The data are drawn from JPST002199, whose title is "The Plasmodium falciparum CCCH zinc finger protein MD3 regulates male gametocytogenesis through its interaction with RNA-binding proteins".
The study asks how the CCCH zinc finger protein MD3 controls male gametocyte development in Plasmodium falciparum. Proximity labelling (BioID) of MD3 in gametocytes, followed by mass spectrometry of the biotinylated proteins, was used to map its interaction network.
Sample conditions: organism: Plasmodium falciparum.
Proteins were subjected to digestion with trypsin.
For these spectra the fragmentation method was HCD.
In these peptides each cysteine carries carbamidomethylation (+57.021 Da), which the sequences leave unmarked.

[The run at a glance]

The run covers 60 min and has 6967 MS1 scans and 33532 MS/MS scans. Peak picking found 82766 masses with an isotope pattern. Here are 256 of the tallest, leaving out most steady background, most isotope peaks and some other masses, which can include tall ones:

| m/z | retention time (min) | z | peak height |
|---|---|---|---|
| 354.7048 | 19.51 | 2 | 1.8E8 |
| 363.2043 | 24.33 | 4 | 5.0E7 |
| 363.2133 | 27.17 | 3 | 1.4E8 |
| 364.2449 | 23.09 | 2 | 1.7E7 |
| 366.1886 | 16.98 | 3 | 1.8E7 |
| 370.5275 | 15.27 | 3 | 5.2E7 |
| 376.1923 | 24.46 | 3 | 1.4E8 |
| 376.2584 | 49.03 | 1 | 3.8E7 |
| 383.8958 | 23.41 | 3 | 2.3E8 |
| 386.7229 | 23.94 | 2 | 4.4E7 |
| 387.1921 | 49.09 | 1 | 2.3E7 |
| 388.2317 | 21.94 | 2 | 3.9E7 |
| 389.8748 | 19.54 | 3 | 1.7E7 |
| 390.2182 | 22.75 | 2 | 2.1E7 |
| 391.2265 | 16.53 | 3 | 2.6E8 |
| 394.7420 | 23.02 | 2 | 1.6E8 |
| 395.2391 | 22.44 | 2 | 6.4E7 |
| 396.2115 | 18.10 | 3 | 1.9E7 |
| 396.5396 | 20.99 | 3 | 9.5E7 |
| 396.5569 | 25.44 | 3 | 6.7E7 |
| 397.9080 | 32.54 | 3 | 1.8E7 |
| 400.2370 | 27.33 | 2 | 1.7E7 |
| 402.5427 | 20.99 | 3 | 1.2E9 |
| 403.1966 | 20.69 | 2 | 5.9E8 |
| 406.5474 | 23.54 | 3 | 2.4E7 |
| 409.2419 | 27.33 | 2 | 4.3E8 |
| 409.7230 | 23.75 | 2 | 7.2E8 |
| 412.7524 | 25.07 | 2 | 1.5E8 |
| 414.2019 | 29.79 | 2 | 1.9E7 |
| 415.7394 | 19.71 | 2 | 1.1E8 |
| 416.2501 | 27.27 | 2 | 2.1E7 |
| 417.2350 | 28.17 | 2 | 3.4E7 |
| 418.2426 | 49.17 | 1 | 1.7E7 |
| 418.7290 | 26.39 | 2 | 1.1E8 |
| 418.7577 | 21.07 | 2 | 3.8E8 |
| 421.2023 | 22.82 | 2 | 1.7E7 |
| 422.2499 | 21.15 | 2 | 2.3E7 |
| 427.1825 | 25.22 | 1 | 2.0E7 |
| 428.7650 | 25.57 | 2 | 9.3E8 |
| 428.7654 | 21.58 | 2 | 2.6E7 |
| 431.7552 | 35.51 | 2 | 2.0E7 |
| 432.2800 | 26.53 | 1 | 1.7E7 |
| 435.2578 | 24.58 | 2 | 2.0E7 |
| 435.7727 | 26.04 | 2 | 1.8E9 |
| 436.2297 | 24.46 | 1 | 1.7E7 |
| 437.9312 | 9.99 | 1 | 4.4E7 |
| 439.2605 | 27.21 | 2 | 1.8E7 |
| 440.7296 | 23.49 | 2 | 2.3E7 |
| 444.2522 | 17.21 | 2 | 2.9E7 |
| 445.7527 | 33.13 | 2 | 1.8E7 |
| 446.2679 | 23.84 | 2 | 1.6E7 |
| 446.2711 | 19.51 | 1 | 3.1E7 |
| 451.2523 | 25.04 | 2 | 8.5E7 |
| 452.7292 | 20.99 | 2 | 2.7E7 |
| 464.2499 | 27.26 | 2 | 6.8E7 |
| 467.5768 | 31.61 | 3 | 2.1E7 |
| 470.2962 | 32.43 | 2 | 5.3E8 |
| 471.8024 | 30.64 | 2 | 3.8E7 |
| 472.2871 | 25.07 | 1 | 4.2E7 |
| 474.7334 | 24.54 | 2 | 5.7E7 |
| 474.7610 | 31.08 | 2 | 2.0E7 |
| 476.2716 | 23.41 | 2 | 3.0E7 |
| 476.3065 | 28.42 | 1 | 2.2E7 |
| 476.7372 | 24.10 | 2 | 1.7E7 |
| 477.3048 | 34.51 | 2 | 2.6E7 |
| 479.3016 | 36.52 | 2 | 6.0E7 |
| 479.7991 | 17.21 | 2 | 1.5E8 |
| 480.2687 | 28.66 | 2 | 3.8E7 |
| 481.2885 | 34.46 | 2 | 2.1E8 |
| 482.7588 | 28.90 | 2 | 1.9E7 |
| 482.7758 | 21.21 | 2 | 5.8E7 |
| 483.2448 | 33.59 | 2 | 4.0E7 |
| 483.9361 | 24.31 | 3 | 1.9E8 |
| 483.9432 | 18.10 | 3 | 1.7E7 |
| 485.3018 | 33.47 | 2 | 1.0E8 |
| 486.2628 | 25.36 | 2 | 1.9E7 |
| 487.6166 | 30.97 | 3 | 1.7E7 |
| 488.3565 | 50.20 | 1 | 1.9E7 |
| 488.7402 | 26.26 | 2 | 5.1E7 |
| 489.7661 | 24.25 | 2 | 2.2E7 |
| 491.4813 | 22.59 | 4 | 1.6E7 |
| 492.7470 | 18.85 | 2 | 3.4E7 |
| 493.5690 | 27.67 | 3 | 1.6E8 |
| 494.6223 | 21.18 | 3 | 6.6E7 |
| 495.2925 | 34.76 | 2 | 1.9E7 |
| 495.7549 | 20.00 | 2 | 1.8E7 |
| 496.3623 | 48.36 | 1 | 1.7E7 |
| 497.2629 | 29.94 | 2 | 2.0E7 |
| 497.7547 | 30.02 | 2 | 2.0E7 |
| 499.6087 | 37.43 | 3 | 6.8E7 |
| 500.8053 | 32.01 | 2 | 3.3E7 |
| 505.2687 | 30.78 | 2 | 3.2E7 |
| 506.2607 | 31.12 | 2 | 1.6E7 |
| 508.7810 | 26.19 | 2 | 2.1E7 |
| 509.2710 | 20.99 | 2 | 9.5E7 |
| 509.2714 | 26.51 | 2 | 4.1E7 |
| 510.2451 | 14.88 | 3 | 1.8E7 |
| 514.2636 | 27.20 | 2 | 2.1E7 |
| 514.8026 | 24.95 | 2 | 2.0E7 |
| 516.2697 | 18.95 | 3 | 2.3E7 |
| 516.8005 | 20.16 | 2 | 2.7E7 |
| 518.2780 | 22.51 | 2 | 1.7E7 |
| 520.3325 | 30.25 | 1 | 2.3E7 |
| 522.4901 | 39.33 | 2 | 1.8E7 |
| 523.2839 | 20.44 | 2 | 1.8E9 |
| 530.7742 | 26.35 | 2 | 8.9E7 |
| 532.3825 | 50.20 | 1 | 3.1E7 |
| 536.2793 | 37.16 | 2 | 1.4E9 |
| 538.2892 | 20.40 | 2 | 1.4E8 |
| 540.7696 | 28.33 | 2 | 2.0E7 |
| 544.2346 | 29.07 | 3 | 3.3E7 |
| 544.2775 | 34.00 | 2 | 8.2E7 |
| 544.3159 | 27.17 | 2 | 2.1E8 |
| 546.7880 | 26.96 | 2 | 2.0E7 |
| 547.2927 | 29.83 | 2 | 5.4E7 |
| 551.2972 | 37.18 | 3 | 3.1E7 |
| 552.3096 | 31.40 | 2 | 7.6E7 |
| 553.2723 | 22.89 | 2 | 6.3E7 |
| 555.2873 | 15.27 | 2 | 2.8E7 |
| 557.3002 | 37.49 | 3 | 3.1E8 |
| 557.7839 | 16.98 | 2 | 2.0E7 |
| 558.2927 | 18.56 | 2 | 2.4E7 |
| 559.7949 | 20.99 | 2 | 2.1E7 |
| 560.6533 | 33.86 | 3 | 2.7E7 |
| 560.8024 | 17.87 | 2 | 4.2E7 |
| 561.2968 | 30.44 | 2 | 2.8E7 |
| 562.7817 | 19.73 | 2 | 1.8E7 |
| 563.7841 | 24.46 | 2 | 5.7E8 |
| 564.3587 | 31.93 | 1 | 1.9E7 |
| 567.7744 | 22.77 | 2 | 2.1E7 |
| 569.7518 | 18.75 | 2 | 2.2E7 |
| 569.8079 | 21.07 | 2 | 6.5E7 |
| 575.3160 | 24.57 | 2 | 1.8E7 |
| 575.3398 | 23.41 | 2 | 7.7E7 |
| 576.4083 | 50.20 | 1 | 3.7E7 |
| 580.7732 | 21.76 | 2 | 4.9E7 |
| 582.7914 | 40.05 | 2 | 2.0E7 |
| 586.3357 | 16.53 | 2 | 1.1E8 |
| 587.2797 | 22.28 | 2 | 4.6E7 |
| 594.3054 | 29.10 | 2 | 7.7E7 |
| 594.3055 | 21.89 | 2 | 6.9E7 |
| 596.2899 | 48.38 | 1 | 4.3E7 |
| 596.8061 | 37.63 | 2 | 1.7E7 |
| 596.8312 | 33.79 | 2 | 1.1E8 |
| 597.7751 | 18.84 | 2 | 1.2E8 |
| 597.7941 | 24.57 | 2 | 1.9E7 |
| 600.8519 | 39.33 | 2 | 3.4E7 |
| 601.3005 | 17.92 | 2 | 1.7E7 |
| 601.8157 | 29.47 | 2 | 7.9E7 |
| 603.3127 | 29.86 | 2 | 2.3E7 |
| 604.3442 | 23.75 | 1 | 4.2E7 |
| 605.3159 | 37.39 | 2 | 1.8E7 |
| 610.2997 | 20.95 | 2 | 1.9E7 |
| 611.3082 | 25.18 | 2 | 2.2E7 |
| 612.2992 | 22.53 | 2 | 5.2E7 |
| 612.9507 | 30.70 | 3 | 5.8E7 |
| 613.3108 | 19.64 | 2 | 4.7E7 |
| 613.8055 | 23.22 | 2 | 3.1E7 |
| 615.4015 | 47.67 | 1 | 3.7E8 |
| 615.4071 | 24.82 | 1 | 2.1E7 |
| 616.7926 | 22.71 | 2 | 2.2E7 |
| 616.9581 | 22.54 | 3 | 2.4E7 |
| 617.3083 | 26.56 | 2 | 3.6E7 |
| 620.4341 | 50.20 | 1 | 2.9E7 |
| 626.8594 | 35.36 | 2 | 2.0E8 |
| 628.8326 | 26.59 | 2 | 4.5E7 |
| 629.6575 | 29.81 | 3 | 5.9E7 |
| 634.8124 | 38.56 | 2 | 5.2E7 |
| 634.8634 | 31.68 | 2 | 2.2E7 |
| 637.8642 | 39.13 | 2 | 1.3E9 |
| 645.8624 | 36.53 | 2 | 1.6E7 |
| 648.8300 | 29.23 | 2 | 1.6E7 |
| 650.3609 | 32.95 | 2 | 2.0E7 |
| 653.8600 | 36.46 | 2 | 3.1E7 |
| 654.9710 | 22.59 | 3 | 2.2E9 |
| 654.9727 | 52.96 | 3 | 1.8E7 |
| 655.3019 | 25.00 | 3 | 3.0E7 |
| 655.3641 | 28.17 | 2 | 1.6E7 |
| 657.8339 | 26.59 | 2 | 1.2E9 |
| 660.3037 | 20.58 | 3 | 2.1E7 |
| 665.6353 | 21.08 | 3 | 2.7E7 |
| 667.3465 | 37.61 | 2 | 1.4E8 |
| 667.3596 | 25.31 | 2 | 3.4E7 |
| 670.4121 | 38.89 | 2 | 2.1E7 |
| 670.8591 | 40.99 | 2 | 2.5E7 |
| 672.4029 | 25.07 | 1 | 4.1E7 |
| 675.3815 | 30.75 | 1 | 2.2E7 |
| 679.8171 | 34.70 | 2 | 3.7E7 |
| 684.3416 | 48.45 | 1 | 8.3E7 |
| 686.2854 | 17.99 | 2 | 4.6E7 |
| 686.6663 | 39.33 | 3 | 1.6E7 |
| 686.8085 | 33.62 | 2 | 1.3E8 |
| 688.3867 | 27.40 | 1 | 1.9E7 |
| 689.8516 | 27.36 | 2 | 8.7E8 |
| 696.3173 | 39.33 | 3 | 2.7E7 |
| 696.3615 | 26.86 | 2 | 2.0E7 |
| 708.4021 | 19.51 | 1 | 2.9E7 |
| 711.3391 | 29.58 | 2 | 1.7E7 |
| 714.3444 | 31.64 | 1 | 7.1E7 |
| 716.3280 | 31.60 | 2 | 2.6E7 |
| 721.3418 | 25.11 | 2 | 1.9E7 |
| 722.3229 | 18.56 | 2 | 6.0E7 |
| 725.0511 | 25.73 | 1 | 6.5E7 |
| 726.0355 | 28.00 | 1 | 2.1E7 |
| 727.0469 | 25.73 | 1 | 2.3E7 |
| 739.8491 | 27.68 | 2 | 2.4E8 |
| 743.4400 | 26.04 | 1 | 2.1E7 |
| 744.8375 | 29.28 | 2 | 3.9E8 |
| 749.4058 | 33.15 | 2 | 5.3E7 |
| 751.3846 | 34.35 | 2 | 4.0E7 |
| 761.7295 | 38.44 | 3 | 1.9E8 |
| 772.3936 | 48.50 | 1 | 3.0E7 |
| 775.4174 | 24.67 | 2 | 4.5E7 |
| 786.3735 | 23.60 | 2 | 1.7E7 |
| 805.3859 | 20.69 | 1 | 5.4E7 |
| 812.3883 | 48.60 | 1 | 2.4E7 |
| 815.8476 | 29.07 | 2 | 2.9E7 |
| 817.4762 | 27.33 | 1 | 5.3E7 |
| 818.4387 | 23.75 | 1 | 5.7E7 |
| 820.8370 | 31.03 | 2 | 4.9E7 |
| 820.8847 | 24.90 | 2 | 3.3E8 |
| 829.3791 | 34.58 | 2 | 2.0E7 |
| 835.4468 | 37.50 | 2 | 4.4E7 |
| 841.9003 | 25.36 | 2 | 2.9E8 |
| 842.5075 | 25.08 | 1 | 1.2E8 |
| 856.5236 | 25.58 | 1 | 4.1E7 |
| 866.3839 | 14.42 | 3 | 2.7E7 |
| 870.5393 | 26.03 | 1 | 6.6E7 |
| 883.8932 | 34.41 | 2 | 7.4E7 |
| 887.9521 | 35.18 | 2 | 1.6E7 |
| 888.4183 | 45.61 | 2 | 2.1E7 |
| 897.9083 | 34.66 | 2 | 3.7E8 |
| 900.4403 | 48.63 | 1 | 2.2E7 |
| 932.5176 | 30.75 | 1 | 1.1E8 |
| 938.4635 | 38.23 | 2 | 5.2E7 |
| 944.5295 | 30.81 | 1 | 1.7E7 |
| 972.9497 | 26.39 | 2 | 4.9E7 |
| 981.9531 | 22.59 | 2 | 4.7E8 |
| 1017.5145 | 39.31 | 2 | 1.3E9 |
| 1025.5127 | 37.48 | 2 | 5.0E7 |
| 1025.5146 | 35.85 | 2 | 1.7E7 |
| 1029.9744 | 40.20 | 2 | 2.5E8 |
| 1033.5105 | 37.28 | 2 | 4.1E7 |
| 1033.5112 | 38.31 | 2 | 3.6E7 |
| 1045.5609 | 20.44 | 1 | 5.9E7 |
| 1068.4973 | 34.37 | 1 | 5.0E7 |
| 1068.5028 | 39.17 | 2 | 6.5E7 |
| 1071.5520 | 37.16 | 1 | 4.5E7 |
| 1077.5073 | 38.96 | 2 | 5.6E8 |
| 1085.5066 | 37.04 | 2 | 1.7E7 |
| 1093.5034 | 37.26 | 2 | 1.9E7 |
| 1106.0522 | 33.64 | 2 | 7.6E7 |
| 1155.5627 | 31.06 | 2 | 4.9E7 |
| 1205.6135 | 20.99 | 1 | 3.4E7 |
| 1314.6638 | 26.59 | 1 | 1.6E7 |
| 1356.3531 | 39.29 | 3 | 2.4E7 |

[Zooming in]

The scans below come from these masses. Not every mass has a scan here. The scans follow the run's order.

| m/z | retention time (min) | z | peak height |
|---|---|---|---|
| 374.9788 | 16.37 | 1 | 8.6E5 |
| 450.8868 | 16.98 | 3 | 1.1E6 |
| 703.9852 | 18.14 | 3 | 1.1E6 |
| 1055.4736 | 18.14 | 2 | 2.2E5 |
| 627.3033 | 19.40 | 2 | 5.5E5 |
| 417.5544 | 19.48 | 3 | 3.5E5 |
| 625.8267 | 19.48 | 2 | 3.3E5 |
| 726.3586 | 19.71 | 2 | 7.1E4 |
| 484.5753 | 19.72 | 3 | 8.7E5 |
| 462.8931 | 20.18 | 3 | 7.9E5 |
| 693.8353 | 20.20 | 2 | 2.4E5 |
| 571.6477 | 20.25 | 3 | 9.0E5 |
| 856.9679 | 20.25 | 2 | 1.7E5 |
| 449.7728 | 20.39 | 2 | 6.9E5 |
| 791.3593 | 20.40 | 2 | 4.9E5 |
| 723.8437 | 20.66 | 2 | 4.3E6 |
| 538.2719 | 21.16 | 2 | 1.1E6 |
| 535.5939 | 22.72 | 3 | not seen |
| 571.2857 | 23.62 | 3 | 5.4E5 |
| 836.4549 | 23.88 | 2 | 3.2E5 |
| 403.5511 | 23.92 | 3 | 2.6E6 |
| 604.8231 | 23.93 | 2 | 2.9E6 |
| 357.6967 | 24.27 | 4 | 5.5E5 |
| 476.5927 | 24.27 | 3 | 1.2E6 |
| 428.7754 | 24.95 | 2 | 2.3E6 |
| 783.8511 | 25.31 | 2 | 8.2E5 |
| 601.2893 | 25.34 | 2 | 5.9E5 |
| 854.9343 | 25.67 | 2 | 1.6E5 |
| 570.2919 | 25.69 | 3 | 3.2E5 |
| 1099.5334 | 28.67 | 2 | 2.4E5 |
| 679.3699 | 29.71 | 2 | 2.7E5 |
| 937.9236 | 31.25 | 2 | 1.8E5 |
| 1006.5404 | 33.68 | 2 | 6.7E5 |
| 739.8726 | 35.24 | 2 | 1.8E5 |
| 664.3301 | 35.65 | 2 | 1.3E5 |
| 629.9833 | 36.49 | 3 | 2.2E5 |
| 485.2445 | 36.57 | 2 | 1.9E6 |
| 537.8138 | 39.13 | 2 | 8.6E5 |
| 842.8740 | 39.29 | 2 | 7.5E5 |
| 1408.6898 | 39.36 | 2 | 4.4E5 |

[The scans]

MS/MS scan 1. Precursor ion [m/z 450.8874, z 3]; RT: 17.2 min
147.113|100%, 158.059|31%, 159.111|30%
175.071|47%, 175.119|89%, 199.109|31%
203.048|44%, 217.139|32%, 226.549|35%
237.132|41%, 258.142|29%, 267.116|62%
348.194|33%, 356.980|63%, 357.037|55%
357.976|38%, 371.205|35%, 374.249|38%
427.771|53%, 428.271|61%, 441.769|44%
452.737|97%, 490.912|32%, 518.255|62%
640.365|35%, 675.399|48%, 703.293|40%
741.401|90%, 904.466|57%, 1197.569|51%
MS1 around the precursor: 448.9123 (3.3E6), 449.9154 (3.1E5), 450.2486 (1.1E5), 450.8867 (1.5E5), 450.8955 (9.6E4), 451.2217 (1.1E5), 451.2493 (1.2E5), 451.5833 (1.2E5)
Peptide candidates:
1. DSIMYTEHAKR	near certain, 99%
Peaks accounted for:
ion	m/z
y1	175.119
y3	374.249
y5	640.365
y6	741.401
y6 2+	371.205
y7	904.466
y7 2+	452.737
y8 2+	518.255
a2	175.071

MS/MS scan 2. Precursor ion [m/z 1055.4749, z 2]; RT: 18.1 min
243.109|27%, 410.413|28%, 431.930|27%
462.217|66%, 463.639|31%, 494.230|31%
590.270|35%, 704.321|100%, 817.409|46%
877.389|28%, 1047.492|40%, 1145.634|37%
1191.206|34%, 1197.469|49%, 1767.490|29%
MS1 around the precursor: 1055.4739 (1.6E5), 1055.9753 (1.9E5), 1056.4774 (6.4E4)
Peptide candidates:
1. DIQHNDENNNVINQGEEK	very likely, 90%
Peaks accounted for:
ion	m/z
y4	462.217
y5	590.270
y6	704.321
y7	817.409
y15 2+	877.389
b4	494.230
int. NQ	243.109

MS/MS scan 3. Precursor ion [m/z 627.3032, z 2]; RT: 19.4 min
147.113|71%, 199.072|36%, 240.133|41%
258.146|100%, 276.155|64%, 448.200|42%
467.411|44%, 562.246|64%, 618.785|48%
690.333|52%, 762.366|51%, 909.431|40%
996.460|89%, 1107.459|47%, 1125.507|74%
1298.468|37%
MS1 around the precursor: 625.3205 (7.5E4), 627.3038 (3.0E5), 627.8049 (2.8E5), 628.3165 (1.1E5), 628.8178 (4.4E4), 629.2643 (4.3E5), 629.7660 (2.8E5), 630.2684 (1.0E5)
Peptide candidates:
1. KESFSINGDEK	toss-up, 55%
2. EKSFSINGDEK	toss-up, 40%
Peaks accounted for, assuming the first:
ion	m/z
y1	147.113
y2	276.155
y4	448.200
y5	562.246
y7	762.366
y8	909.431
y9	996.460
y10	1125.507
b2	258.146
b2-H2O	240.133
prec-NH3 2+	618.785

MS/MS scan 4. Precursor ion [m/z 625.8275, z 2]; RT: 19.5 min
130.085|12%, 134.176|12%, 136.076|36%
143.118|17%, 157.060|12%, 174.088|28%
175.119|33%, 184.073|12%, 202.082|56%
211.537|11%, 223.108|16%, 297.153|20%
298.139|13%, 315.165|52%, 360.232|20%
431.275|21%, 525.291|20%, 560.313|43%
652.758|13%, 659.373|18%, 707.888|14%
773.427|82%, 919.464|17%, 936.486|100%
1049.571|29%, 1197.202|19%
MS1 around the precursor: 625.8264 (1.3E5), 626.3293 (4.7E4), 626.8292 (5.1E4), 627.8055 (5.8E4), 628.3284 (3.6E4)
Peptide candidates:
1. NSLYNVEAGKR	near certain, 99%
Peaks accounted for:
ion	m/z
y1	175.119
y3	360.232
y4	431.275
y5	560.313
y6	659.373
y7	773.427
y8	936.486
y9	1049.571
y9 2+	525.291
b2	202.082
b3	315.165
y8-NH3	919.464
b2-H2O	184.073
b3-H2O	297.153
b3-NH3	298.139
a2	174.088
immonium Y	136.076

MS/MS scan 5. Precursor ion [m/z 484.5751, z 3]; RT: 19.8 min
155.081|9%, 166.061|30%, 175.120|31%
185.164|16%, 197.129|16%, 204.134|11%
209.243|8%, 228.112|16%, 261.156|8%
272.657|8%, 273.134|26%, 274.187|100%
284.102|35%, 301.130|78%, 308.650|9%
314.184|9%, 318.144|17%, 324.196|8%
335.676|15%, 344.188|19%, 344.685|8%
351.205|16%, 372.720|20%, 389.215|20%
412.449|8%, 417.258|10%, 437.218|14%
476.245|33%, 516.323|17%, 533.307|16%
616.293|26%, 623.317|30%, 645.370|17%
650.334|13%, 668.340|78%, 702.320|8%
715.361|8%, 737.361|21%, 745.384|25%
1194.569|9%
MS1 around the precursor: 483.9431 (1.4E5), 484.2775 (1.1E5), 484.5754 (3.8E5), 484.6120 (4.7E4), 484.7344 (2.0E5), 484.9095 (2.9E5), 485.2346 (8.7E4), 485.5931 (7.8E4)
Peptide candidates:
1. KKEDDVNFSDVR	near certain, 99%
Peaks accounted for:
ion	m/z
y1	175.120
y2	274.187
y3	389.215
y4	476.245
y5	623.317
y6	737.361
b5	616.293
b5 2+	308.650
b6	715.361

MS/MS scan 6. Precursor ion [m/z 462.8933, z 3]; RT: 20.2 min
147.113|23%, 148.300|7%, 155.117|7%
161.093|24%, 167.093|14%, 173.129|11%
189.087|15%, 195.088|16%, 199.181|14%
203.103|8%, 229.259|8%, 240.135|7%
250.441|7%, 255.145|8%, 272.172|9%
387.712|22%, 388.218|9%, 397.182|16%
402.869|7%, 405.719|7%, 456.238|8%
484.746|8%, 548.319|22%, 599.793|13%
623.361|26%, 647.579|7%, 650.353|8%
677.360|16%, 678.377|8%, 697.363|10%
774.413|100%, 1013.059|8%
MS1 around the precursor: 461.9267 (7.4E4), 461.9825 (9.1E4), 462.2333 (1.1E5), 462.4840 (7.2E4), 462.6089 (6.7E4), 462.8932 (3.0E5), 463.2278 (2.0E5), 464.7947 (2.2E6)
Peptide candidates:
1. STTEGHPEYLPR	near certain, 99%
Peaks accounted for:
ion	m/z
y2	272.172
y4	548.319
y5	677.360
y6	774.413
y6 2+	387.712
y7 2+	456.238
y8 2+	484.746
y10 2+	599.793
b2	189.087
y2-NH3	255.145
a2	161.093
int. GH-CO	167.093
int. GH	195.088
int. TT	203.103

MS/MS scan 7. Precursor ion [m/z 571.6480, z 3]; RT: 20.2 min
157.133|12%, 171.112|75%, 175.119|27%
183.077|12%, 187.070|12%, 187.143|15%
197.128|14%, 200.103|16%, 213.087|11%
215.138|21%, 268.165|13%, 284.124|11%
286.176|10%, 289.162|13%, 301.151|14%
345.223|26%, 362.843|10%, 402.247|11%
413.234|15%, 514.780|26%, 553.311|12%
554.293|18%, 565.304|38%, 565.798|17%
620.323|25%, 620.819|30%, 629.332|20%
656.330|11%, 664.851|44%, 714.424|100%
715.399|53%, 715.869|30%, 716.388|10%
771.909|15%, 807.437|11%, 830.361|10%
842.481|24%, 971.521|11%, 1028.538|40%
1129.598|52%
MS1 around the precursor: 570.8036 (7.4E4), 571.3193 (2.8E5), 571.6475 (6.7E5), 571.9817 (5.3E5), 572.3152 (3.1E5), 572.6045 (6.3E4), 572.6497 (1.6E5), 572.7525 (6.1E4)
Peptide candidates:
1. VALTAQTGEQPSKINR	near certain, 99%
Peaks accounted for:
ion	m/z
y1	175.119
y2	289.162
y3	402.247
y6	714.424
y7	842.481
y8	971.521
y9	1028.538
y9 2+	514.780
y10	1129.598
y10 2+	565.304
y11 2+	629.332
y12 2+	664.851
y14 2+	771.909
y15 2+	807.437
b2	171.112
y7-NH3 2+	413.234
y11-H2O 2+	620.323
y11-NH3 2+	620.819
y12-NH3 2+	656.330
int. GE	187.070
int. LT-CO	187.143
int. LT-H2O	197.128
int. AQ	200.103
int. LT	215.138
int. ALT-H2O	268.165
int. ALT	286.176
int. TAQ	301.151

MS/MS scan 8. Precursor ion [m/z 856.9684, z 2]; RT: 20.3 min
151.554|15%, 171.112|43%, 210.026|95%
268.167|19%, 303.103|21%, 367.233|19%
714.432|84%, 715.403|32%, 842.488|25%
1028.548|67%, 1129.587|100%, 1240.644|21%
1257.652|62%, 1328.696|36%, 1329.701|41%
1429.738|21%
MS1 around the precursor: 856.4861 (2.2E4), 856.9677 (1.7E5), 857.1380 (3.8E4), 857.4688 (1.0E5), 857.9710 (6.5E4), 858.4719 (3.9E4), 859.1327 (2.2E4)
Same neutral mass as scan 7, in a different charge state and at about the same time. Shared peaks include scan 7's b2, y6, y7, y9 and y10.
Peptide candidates:
1. VALTAQTGEQPSKINR	near certain, 99%
Peaks accounted for:
ion	m/z
y6	714.432
y7	842.488
y9	1028.548
y10	1129.587
y11	1257.652
y12	1328.696
y13	1429.738
b2	171.112
y11-NH3	1240.644
b4-H2O	367.233
y12 isotope	1329.701

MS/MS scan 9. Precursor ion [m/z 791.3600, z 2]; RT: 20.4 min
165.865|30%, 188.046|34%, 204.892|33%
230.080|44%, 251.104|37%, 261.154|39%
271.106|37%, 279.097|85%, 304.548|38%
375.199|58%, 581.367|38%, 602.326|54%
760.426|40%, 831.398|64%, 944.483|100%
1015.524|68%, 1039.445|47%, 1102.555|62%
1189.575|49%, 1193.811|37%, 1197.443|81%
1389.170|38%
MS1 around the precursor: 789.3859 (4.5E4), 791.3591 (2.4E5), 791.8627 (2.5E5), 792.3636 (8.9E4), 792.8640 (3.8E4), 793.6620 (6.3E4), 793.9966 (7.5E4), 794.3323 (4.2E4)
Peptide candidates:
1. YDNSSALNDNLNNK	near certain, 99%
Peaks accounted for:
ion	m/z
y2	261.154
y3	375.199
y5	602.326
y7	831.398
y8	944.483
y9	1015.524
y10	1102.555
y11	1189.575
b2	279.097
a2	251.104

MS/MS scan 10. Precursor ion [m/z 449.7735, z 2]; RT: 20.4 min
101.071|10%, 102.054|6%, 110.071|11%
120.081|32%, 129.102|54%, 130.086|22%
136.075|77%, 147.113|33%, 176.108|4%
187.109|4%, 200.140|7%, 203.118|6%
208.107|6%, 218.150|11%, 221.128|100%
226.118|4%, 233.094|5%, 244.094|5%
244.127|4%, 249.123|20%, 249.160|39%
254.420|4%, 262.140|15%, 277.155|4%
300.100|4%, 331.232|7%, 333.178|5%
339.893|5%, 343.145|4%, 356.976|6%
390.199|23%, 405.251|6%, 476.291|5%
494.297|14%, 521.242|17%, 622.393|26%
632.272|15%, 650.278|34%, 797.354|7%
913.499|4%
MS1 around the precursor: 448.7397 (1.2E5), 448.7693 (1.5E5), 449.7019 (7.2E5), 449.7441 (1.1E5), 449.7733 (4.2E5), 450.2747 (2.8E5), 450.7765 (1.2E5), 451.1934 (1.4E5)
Peptide candidates:
1. YIKYLAK	near certain, 98%
Peaks accounted for:
ion	m/z
y1	147.113
y2	218.150
y3	331.232
y4	494.297
y5	622.393
b2	277.155
b3	405.251
y1-H2O	129.102
y1-NH3	130.086
y2-H2O	200.140
a2	249.160
immonium Y	136.075

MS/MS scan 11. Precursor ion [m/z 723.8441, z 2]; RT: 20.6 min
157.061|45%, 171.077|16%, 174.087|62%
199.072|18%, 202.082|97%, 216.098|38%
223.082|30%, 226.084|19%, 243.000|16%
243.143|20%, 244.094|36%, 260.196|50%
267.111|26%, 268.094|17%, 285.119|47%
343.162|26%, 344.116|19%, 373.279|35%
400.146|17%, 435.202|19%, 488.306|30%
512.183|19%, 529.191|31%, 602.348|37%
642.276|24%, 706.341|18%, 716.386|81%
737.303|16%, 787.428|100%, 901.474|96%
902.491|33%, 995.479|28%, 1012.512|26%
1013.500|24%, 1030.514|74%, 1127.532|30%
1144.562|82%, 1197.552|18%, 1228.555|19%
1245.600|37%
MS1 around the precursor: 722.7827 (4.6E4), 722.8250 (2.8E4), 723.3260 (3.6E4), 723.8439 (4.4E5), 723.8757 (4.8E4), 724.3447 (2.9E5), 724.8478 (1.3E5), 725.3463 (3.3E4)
Peptide candidates:
1. NSTNENANNDLLK	near certain, 99%
Peaks accounted for:
ion	m/z
y2	260.196
y3	373.279
y4	488.306
y5	602.348
y6	716.386
y7	787.428
y8	901.474
y9	1030.514
y10	1144.562
y11	1245.600
b2	202.082
y10-NH3	1127.532
b3-H2O	285.119
b4-NH3	400.146
b5-NH3	529.191
a2	174.087
int. TN	216.098
int. NE	244.094
int. NDL	343.162
int. NND	344.116

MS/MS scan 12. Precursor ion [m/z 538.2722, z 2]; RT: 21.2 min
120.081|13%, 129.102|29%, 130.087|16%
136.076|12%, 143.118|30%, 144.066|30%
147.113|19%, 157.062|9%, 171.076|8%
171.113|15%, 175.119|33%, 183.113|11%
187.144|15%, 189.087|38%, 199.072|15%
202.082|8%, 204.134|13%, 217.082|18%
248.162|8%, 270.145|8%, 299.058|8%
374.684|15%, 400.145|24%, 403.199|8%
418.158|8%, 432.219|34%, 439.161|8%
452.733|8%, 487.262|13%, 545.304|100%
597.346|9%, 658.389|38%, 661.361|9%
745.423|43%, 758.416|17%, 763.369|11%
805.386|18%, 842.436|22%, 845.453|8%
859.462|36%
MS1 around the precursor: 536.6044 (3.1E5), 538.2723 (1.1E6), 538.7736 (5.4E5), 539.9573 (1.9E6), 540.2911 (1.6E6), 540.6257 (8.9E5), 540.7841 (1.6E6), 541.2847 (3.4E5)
Peptide candidates:
1. DTNSIIQER	near certain, 99%
Peaks accounted for:
ion	m/z
y1	175.119
y3	432.219
y4	545.304
y5	658.389
y6	745.423
y7	859.462
b2	217.082
b4	418.158
y7-NH3	842.436
b2-H2O	199.072
b4-H2O	400.145
a2	189.087
int. NS	202.082

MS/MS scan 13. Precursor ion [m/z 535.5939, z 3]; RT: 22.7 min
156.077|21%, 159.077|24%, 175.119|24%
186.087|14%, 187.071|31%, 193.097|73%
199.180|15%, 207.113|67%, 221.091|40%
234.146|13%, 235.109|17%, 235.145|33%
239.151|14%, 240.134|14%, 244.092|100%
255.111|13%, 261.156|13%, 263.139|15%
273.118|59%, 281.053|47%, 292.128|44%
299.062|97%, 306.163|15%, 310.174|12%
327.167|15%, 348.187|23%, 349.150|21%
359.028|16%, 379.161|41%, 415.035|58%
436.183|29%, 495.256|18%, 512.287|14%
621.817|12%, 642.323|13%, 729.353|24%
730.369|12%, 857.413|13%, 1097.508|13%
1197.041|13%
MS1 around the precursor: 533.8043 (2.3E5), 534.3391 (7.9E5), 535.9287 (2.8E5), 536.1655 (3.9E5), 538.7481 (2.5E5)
Peptide candidates:
1. AYQKQEGASFFNSK	near certain, 99%
Peaks accounted for:
ion	m/z
y2	234.146
y3	348.187
y4	495.256
y5	642.323
y6	729.353
y8	857.413
y11 2+	621.817
b2	235.109
y10-NH3	1097.508
a2	207.113

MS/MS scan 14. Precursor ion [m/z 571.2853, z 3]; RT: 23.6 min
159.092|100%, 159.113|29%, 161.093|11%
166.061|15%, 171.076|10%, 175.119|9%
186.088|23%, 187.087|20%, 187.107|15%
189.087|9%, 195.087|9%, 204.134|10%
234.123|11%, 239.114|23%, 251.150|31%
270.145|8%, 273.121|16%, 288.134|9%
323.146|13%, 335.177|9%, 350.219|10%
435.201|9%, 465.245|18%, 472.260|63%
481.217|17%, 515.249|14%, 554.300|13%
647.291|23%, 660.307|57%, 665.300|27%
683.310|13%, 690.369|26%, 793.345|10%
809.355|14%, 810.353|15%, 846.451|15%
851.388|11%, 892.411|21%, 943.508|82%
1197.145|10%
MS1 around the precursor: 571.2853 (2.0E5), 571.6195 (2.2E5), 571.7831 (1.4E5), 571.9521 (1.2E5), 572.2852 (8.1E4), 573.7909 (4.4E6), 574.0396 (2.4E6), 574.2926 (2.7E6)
Peptide candidates:
1. VSTSSSGYPGVSWNKR	very likely, 90%
Peaks accounted for:
ion	m/z
y1	175.119
y5	690.369
y7	846.451
y8	943.508
y8 2+	472.260
b2	187.107
b3-H2O	270.145
a2	159.113
int. ST-CO	161.093
int. ST-H2O	171.076
int. ST	189.087
immonium W	159.092

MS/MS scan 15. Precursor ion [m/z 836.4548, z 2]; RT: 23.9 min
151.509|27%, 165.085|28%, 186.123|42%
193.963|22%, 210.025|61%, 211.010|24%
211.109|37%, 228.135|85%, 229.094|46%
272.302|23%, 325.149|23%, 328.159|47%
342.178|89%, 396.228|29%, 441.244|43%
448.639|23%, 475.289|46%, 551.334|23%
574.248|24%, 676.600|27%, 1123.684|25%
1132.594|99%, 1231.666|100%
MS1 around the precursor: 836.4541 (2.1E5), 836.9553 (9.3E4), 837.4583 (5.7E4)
Peptide candidates:
1. INNVVTTNNNITVQK	very likely, 90%
Peaks accounted for:
ion	m/z
y4	475.289
y10	1132.594
y11	1231.666
b2	228.135
b3	342.178
b4	441.244
b2-NH3	211.109
b3-NH3	325.149
int. NN	229.094
int. NNV	328.159

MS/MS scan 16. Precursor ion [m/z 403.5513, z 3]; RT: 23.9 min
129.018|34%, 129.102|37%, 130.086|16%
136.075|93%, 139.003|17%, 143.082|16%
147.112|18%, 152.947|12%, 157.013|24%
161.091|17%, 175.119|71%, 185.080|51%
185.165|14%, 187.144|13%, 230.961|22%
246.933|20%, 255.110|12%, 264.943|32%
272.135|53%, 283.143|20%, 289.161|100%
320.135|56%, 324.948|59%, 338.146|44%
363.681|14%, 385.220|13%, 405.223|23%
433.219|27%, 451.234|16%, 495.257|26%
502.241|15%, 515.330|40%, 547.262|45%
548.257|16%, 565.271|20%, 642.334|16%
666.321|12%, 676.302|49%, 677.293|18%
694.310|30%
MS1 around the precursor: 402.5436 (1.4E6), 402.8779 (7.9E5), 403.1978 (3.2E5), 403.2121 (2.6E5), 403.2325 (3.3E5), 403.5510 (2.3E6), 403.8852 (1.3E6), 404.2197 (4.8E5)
Peptide candidates:
1. EAHINELINR	near certain, 99%
Peaks accounted for:
ion	m/z
y1	175.119
y2	289.161
y4	515.330
b3	338.146
b4	451.234
b5	565.271
b5 2+	283.143
b6	694.310
y2-NH3	272.135
y3-NH3	385.220
b3-H2O	320.135
b4-H2O	433.219
b5-H2O	547.262
b6-H2O	676.302
b6-NH3	677.293
a6	666.321

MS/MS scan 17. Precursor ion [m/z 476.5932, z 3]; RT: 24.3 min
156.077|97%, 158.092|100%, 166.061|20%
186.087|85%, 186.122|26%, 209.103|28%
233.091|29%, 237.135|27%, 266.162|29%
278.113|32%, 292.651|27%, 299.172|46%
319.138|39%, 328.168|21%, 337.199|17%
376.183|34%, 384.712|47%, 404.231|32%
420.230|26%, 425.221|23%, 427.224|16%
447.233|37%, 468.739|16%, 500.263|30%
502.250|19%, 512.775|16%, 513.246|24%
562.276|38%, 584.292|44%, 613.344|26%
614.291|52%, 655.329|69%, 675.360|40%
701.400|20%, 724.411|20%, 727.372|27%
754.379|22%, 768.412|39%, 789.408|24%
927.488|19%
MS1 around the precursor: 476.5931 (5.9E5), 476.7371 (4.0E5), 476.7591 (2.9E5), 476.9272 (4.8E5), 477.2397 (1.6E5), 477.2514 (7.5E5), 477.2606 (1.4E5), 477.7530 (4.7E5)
Peptide candidates:
1. AGKFPSLITHNDK	near certain, 99%
Peaks accounted for:
ion	m/z
y3	376.183
y4	513.246
y5	614.291
y6	727.372
y8	927.488
y9 2+	512.775
b4	404.231
b7	701.400

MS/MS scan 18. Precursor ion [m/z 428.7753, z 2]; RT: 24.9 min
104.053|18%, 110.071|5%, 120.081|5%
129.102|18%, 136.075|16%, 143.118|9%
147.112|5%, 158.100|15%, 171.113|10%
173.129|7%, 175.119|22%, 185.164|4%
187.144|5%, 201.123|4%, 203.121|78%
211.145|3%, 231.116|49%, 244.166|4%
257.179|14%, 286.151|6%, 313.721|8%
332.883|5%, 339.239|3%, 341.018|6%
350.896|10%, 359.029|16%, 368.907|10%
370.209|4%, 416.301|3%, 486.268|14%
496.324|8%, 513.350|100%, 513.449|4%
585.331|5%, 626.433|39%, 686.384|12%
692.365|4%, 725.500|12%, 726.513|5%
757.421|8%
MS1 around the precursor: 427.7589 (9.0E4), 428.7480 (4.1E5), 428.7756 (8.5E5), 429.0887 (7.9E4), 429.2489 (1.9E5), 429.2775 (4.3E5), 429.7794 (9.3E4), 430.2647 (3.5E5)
Peptide candidates:
1. MVIPLKR	near certain, 98%
Peaks accounted for:
ion	m/z
y1	175.119
y3	416.301
y4	513.350
y4 2+	257.179
y5	626.433
y5 2+	313.721
y6	725.500
b2	231.116
y4-NH3	496.324
a2	203.121
int. IP	211.145
int. PLK	339.239
immonium M	104.053

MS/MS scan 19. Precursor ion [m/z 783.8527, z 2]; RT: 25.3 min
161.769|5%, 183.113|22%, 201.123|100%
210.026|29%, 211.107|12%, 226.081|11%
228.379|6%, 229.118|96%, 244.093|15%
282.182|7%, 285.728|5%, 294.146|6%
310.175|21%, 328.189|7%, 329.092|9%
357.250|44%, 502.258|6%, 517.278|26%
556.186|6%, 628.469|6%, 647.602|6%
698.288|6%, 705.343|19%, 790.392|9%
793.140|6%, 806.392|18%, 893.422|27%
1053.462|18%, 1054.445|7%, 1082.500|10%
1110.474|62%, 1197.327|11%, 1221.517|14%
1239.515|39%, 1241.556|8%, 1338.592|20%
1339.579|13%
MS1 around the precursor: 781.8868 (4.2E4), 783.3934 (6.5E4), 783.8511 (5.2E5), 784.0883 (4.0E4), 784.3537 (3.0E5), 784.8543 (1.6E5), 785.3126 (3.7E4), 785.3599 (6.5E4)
Peptide candidates:
1. EVVEGCSTGMCPLK	near certain, 99%
Peaks accounted for:
ion	m/z
y3	357.250
y4	517.278
y6	705.343
y7	806.392
y8	893.422
y9	1053.462
y10	1110.474
y11	1239.515
y12	1338.592
b2	229.118
b3	328.189
y11-H2O	1221.517
b2-H2O	211.107
b3-H2O	310.175
a2	201.123

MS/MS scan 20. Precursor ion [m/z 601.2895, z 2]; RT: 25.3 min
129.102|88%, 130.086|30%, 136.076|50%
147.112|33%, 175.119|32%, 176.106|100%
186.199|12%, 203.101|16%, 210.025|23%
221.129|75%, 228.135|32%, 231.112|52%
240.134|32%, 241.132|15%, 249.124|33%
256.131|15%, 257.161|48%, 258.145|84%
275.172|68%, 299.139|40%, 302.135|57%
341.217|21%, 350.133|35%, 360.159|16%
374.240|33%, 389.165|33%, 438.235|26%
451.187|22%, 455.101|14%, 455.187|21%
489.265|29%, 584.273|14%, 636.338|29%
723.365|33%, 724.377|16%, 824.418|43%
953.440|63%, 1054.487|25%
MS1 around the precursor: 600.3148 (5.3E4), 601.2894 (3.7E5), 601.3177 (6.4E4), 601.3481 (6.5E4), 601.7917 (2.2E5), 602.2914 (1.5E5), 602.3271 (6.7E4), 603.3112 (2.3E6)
Peptide candidates:
1. FTETSFDVQK	near certain, 99%
Peaks accounted for:
ion	m/z
y1	147.112
y2	275.172
y3	374.240
y4	489.265
y5	636.338
y6	723.365
y7	824.418
y8	953.440
y9	1054.487
b2	249.124
y1-H2O	129.102
y1-NH3	130.086
y2-H2O	257.161
y2-NH3	258.145
b2-H2O	231.112
b3-H2O	360.159
a2	221.129
int. VQ	228.135
int. SFD	350.133

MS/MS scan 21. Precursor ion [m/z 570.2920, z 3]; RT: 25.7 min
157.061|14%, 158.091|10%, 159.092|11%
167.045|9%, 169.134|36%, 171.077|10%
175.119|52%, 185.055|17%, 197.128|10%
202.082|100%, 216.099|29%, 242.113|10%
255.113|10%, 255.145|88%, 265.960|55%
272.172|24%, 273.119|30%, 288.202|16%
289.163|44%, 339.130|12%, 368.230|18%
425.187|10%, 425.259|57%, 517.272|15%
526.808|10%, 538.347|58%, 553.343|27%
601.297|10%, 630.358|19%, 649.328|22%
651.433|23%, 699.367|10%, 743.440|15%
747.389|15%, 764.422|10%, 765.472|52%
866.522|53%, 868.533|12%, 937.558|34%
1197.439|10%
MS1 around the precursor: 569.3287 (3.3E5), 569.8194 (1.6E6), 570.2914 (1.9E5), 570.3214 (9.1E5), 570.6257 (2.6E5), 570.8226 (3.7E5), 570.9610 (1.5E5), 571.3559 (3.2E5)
Peptide candidates:
1. TNPVSSENHLILDNR	near certain, 99%
Peaks accounted for:
ion	m/z
y1	175.119
y2	289.163
y4	517.272
y5	630.358
y6	743.440
y11 2+	649.328
y13 2+	747.389
b2	216.099
y1-NH3	158.091
Further peaks fit a co-eluting peptide: SNATNLIHIR (2+, m/z 569.82): b2 202.082, b3 273.119, y2 288.202, y3 425.259, y4 538.347, b6 601.297, y5 651.433, y6 765.472, y7 866.522, y8 937.558

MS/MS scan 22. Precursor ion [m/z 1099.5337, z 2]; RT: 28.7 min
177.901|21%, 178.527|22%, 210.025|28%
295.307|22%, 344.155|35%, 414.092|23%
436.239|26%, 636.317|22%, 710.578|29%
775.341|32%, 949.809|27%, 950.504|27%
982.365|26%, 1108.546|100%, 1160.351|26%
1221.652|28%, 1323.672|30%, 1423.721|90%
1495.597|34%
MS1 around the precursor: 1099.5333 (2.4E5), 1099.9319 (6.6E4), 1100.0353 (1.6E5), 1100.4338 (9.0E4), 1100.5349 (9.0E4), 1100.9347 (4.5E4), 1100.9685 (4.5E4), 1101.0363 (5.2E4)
Peptide candidates:
1. TNQMSNVTTIGTSNLAESTTK	very likely, 90%
Peaks accounted for:
ion	m/z
y4	436.239
y6	636.317
y11	1108.546
y14	1423.721
b3	344.155
b7	775.341

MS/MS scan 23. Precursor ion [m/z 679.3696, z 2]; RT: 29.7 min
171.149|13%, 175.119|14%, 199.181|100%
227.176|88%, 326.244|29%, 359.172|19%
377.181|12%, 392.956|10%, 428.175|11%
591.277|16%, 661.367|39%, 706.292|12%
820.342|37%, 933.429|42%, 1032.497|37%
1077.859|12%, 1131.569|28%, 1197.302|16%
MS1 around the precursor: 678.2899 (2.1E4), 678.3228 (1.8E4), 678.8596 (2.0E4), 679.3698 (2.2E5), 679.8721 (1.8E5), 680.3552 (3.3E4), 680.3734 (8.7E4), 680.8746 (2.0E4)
Peptide candidates:
1. LIVVLNDENNSK	near certain, 99%
Peaks accounted for:
ion	m/z
y5	591.277
y7	820.342
y8	933.429
y9	1032.497
y10	1131.569
b2	227.176
b3	326.244
a2	199.181

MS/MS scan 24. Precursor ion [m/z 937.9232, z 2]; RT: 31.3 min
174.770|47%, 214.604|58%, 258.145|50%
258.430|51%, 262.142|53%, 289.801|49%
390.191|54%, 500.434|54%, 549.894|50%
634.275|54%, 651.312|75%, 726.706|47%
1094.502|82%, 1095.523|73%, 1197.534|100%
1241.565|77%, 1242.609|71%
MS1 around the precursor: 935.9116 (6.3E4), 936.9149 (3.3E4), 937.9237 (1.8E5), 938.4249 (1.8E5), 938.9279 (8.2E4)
Peptide candidates:
1. STTTNEFSENIFNDQK	very likely, 90%
Peaks accounted for:
ion	m/z
y3	390.191
y5	651.312
y9	1094.502
y10	1241.565
b6	634.275
y2-NH3	258.145
a3	262.142

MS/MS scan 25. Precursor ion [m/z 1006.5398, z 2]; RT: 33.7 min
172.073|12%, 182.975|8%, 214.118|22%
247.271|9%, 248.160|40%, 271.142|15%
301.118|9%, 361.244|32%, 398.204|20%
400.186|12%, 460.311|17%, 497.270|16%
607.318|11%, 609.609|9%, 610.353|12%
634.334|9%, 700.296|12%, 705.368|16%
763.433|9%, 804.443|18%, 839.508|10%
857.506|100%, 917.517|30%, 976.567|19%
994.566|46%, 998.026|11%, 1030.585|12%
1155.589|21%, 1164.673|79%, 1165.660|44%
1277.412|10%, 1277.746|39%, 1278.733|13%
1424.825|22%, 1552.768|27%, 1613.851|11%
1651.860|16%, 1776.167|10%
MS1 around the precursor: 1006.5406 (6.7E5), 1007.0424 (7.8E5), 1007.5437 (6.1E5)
Peptide candidates:
1. VNGESTFIGIHPSNVVLTK	likely, 65%
2. VNGESTFIGIHPSNVVITK	long shot, 30%
Peaks accounted for, assuming the first:
ion	m/z
y2	248.160
y3	361.244
y4	460.311
y8	857.506
y9	994.566
y11	1164.673
y12	1277.746
y13	1424.825
y14 2+	763.433
b2	214.118
b3	271.142
b4	400.186
b11	1155.589
b15	1552.768
b16	1651.860
y8-H2O	839.508
y9-H2O	976.567
prec-NH3 2+	998.026
int. NG	172.073
int. PSNV	398.204
int. PSNVV	497.270
int. PSNVVL	610.353

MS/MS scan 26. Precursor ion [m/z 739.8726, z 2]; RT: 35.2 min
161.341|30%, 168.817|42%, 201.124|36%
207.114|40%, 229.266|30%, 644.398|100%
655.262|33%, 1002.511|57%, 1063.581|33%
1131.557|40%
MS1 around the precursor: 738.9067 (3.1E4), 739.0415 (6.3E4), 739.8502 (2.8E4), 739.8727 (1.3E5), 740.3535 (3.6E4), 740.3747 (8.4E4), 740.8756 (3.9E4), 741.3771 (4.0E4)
Peptide candidates:
1. ISFENEDPSSLLK	very likely, 90%
Peaks accounted for:
ion	m/z
y6	644.398
y9	1002.511
y10	1131.557
b2	201.124

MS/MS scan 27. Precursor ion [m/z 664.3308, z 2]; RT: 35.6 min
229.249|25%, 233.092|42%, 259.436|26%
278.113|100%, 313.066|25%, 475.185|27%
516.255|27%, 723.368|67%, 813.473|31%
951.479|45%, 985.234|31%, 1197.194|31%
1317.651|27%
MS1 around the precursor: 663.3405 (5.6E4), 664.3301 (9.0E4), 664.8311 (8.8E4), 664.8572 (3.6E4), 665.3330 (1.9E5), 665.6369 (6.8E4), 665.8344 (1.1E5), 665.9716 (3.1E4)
Peptide candidates:
1. YNVDISNDLFK	very likely, 90%
Peaks accounted for:
ion	m/z
y6	723.368
y8	951.479
b2	278.113
b4-NH3	475.185

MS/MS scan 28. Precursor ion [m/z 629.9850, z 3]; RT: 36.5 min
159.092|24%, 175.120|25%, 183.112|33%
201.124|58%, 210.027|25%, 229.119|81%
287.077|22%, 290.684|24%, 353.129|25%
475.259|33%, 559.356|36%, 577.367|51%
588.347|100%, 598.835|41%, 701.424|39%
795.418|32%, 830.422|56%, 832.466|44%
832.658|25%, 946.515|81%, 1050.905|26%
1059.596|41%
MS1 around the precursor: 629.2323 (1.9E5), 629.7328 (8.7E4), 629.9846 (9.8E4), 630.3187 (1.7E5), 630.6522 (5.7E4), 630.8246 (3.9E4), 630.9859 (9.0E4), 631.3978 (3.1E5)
Peptide candidates:
1. LDAYDNHLNMILSNVR	near certain, 99%
Peaks accounted for:
ion	m/z
y1	175.120
y4	475.259
y5	588.347
y6	701.424
y7	832.466
y8	946.515
y9	1059.596
y10 2+	598.835
y14 2+	830.422
b2	229.119
a2	201.124

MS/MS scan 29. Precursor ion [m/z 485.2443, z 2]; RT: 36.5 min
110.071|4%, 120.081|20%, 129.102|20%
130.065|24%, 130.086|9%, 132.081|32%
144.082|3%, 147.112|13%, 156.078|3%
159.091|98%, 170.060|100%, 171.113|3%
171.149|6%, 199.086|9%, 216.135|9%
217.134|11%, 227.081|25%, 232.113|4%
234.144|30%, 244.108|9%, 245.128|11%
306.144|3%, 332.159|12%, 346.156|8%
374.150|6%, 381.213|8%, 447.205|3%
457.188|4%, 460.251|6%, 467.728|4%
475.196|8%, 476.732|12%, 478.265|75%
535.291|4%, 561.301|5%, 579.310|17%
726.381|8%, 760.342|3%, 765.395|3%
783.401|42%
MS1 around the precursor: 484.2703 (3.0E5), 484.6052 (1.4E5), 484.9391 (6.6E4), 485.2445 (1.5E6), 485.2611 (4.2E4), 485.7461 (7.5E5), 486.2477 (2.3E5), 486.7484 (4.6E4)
Peptide candidates:
1. WGFTPFSK	near certain, 99%
Peaks accounted for:
ion	m/z
y1	147.112
y2	234.144
y3	381.213
y4	478.265
y5	579.310
y6	726.381
y7	783.401
b2	244.108
y1-H2O	129.102
y1-NH3	130.086
y2-H2O	216.135
y4-H2O	460.251
y5-H2O	561.301
y7-H2O	765.395
prec-NH3 2+	476.732
int. PF-CO	217.134
int. PF	245.128
int. GFT	306.144
int. PFS	332.159
immonium F	120.081
immonium W	159.091

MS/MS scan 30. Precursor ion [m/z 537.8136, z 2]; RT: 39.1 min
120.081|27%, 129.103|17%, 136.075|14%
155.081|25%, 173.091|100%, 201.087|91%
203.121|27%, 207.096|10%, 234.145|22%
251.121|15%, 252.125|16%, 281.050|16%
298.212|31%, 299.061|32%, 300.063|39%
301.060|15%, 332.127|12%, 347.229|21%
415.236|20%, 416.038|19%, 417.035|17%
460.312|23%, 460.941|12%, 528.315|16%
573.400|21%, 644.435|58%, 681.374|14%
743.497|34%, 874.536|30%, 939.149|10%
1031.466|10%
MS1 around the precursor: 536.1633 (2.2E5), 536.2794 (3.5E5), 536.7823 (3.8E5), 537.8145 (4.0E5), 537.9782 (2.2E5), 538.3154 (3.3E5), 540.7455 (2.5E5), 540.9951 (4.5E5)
Peptide candidates:
1. AEMVALLLSK	near certain, 99%
Peaks accounted for:
ion	m/z
y2	234.145
y3	347.229
y4	460.312
y5	573.400
y6	644.435
y7	743.497
y8	874.536
b2	201.087
b3	332.127
y1-H2O	129.103
a2	173.091
int. ALL	298.212
int. MVAL	415.236

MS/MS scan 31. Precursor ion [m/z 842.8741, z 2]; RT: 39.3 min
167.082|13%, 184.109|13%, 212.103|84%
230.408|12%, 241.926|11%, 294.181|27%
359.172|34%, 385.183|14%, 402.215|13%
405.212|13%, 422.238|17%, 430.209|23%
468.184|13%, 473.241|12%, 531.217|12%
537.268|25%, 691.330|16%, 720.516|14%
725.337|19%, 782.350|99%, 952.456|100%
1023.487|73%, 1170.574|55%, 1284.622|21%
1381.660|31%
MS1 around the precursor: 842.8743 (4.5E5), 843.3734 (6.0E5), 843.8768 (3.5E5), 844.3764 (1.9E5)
Peptide candidates:
1. GDMPNFAGLGGMDQFK	near certain, 99%
Peaks accounted for:
ion	m/z
y2	294.181
y3	422.238
y4	537.268
y6	725.337
y7	782.350
y9	952.456
y10	1023.487
y11	1170.574
y12	1284.622
y13	1381.660
y13 2+	691.330
y3-NH3	405.212
int. PN-CO	184.109
int. PN	212.103
int. PNF	359.172
int. PNFA	430.209

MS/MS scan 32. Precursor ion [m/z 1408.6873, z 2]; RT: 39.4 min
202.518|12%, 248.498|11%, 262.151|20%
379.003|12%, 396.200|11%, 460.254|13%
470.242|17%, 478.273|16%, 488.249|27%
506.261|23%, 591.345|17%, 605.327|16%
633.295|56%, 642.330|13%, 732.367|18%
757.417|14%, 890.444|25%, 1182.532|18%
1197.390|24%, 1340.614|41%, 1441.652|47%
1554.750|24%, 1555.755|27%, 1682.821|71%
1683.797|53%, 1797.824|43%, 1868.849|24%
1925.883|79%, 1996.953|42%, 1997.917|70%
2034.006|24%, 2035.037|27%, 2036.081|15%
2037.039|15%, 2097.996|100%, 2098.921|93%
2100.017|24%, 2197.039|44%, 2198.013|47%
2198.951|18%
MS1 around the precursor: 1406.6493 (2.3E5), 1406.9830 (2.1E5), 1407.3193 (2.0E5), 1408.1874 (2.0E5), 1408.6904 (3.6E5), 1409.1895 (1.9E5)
Peptide candidates: not identified

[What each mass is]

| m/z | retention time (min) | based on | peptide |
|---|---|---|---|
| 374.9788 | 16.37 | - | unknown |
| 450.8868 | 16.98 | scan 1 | DSIMYTEHAKR |
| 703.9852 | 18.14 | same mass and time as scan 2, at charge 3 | DIQHNDENNNVINQGEEK |
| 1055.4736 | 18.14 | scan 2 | DIQHNDENNNVINQGEEK |
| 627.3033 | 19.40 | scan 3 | KESFSINGDEK (uncertain) |
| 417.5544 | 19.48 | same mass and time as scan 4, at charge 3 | NSLYNVEAGKR |
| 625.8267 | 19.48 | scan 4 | NSLYNVEAGKR |
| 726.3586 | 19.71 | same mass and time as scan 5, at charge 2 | KKEDDVNFSDVR |
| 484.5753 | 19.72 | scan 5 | KKEDDVNFSDVR |
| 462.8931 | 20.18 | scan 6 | STTEGHPEYLPR |
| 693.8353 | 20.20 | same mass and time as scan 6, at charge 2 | STTEGHPEYLPR |
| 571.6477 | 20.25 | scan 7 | VALTAQTGEQPSKINR |
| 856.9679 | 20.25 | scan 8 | VALTAQTGEQPSKINR |
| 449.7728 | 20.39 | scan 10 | YIKYLAK |
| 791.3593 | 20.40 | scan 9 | YDNSSALNDNLNNK |
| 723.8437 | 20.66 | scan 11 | NSTNENANNDLLK |
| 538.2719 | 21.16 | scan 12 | DTNSIIQER |
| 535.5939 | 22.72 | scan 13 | AYQKQEGASFFNSK |
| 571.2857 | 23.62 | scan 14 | VSTSSSGYPGVSWNKR |
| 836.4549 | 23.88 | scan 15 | INNVVTTNNNITVQK |
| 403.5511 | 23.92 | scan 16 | EAHINELINR |
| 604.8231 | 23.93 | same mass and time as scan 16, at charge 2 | EAHINELINR |
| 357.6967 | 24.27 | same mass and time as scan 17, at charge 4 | AGKFPSLITHNDK |
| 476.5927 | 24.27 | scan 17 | AGKFPSLITHNDK |
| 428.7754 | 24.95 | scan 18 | MVIPLKR |
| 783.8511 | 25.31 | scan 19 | EVVEGCSTGMCPLK |
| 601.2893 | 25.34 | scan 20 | FTETSFDVQK |
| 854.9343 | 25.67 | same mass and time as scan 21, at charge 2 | TNPVSSENHLILDNR |
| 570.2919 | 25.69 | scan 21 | TNPVSSENHLILDNR |
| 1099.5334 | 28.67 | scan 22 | TNQMSNVTTIGTSNLAESTTK |
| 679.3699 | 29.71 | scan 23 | LIVVLNDENNSK |
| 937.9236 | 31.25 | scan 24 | STTTNEFSENIFNDQK |
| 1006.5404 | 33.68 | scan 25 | VNGESTFIGIHPSNVVLTK (I or L uncertain) |
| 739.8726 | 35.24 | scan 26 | ISFENEDPSSLLK |
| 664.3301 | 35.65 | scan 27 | YNVDISNDLFK |
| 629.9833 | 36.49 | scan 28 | LDAYDNHLNMILSNVR |
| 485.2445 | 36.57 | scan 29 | WGFTPFSK |
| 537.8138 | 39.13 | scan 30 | AEMVALLLSK |
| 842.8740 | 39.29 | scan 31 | GDMPNFAGLGGMDQFK |
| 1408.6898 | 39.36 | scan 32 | unknown |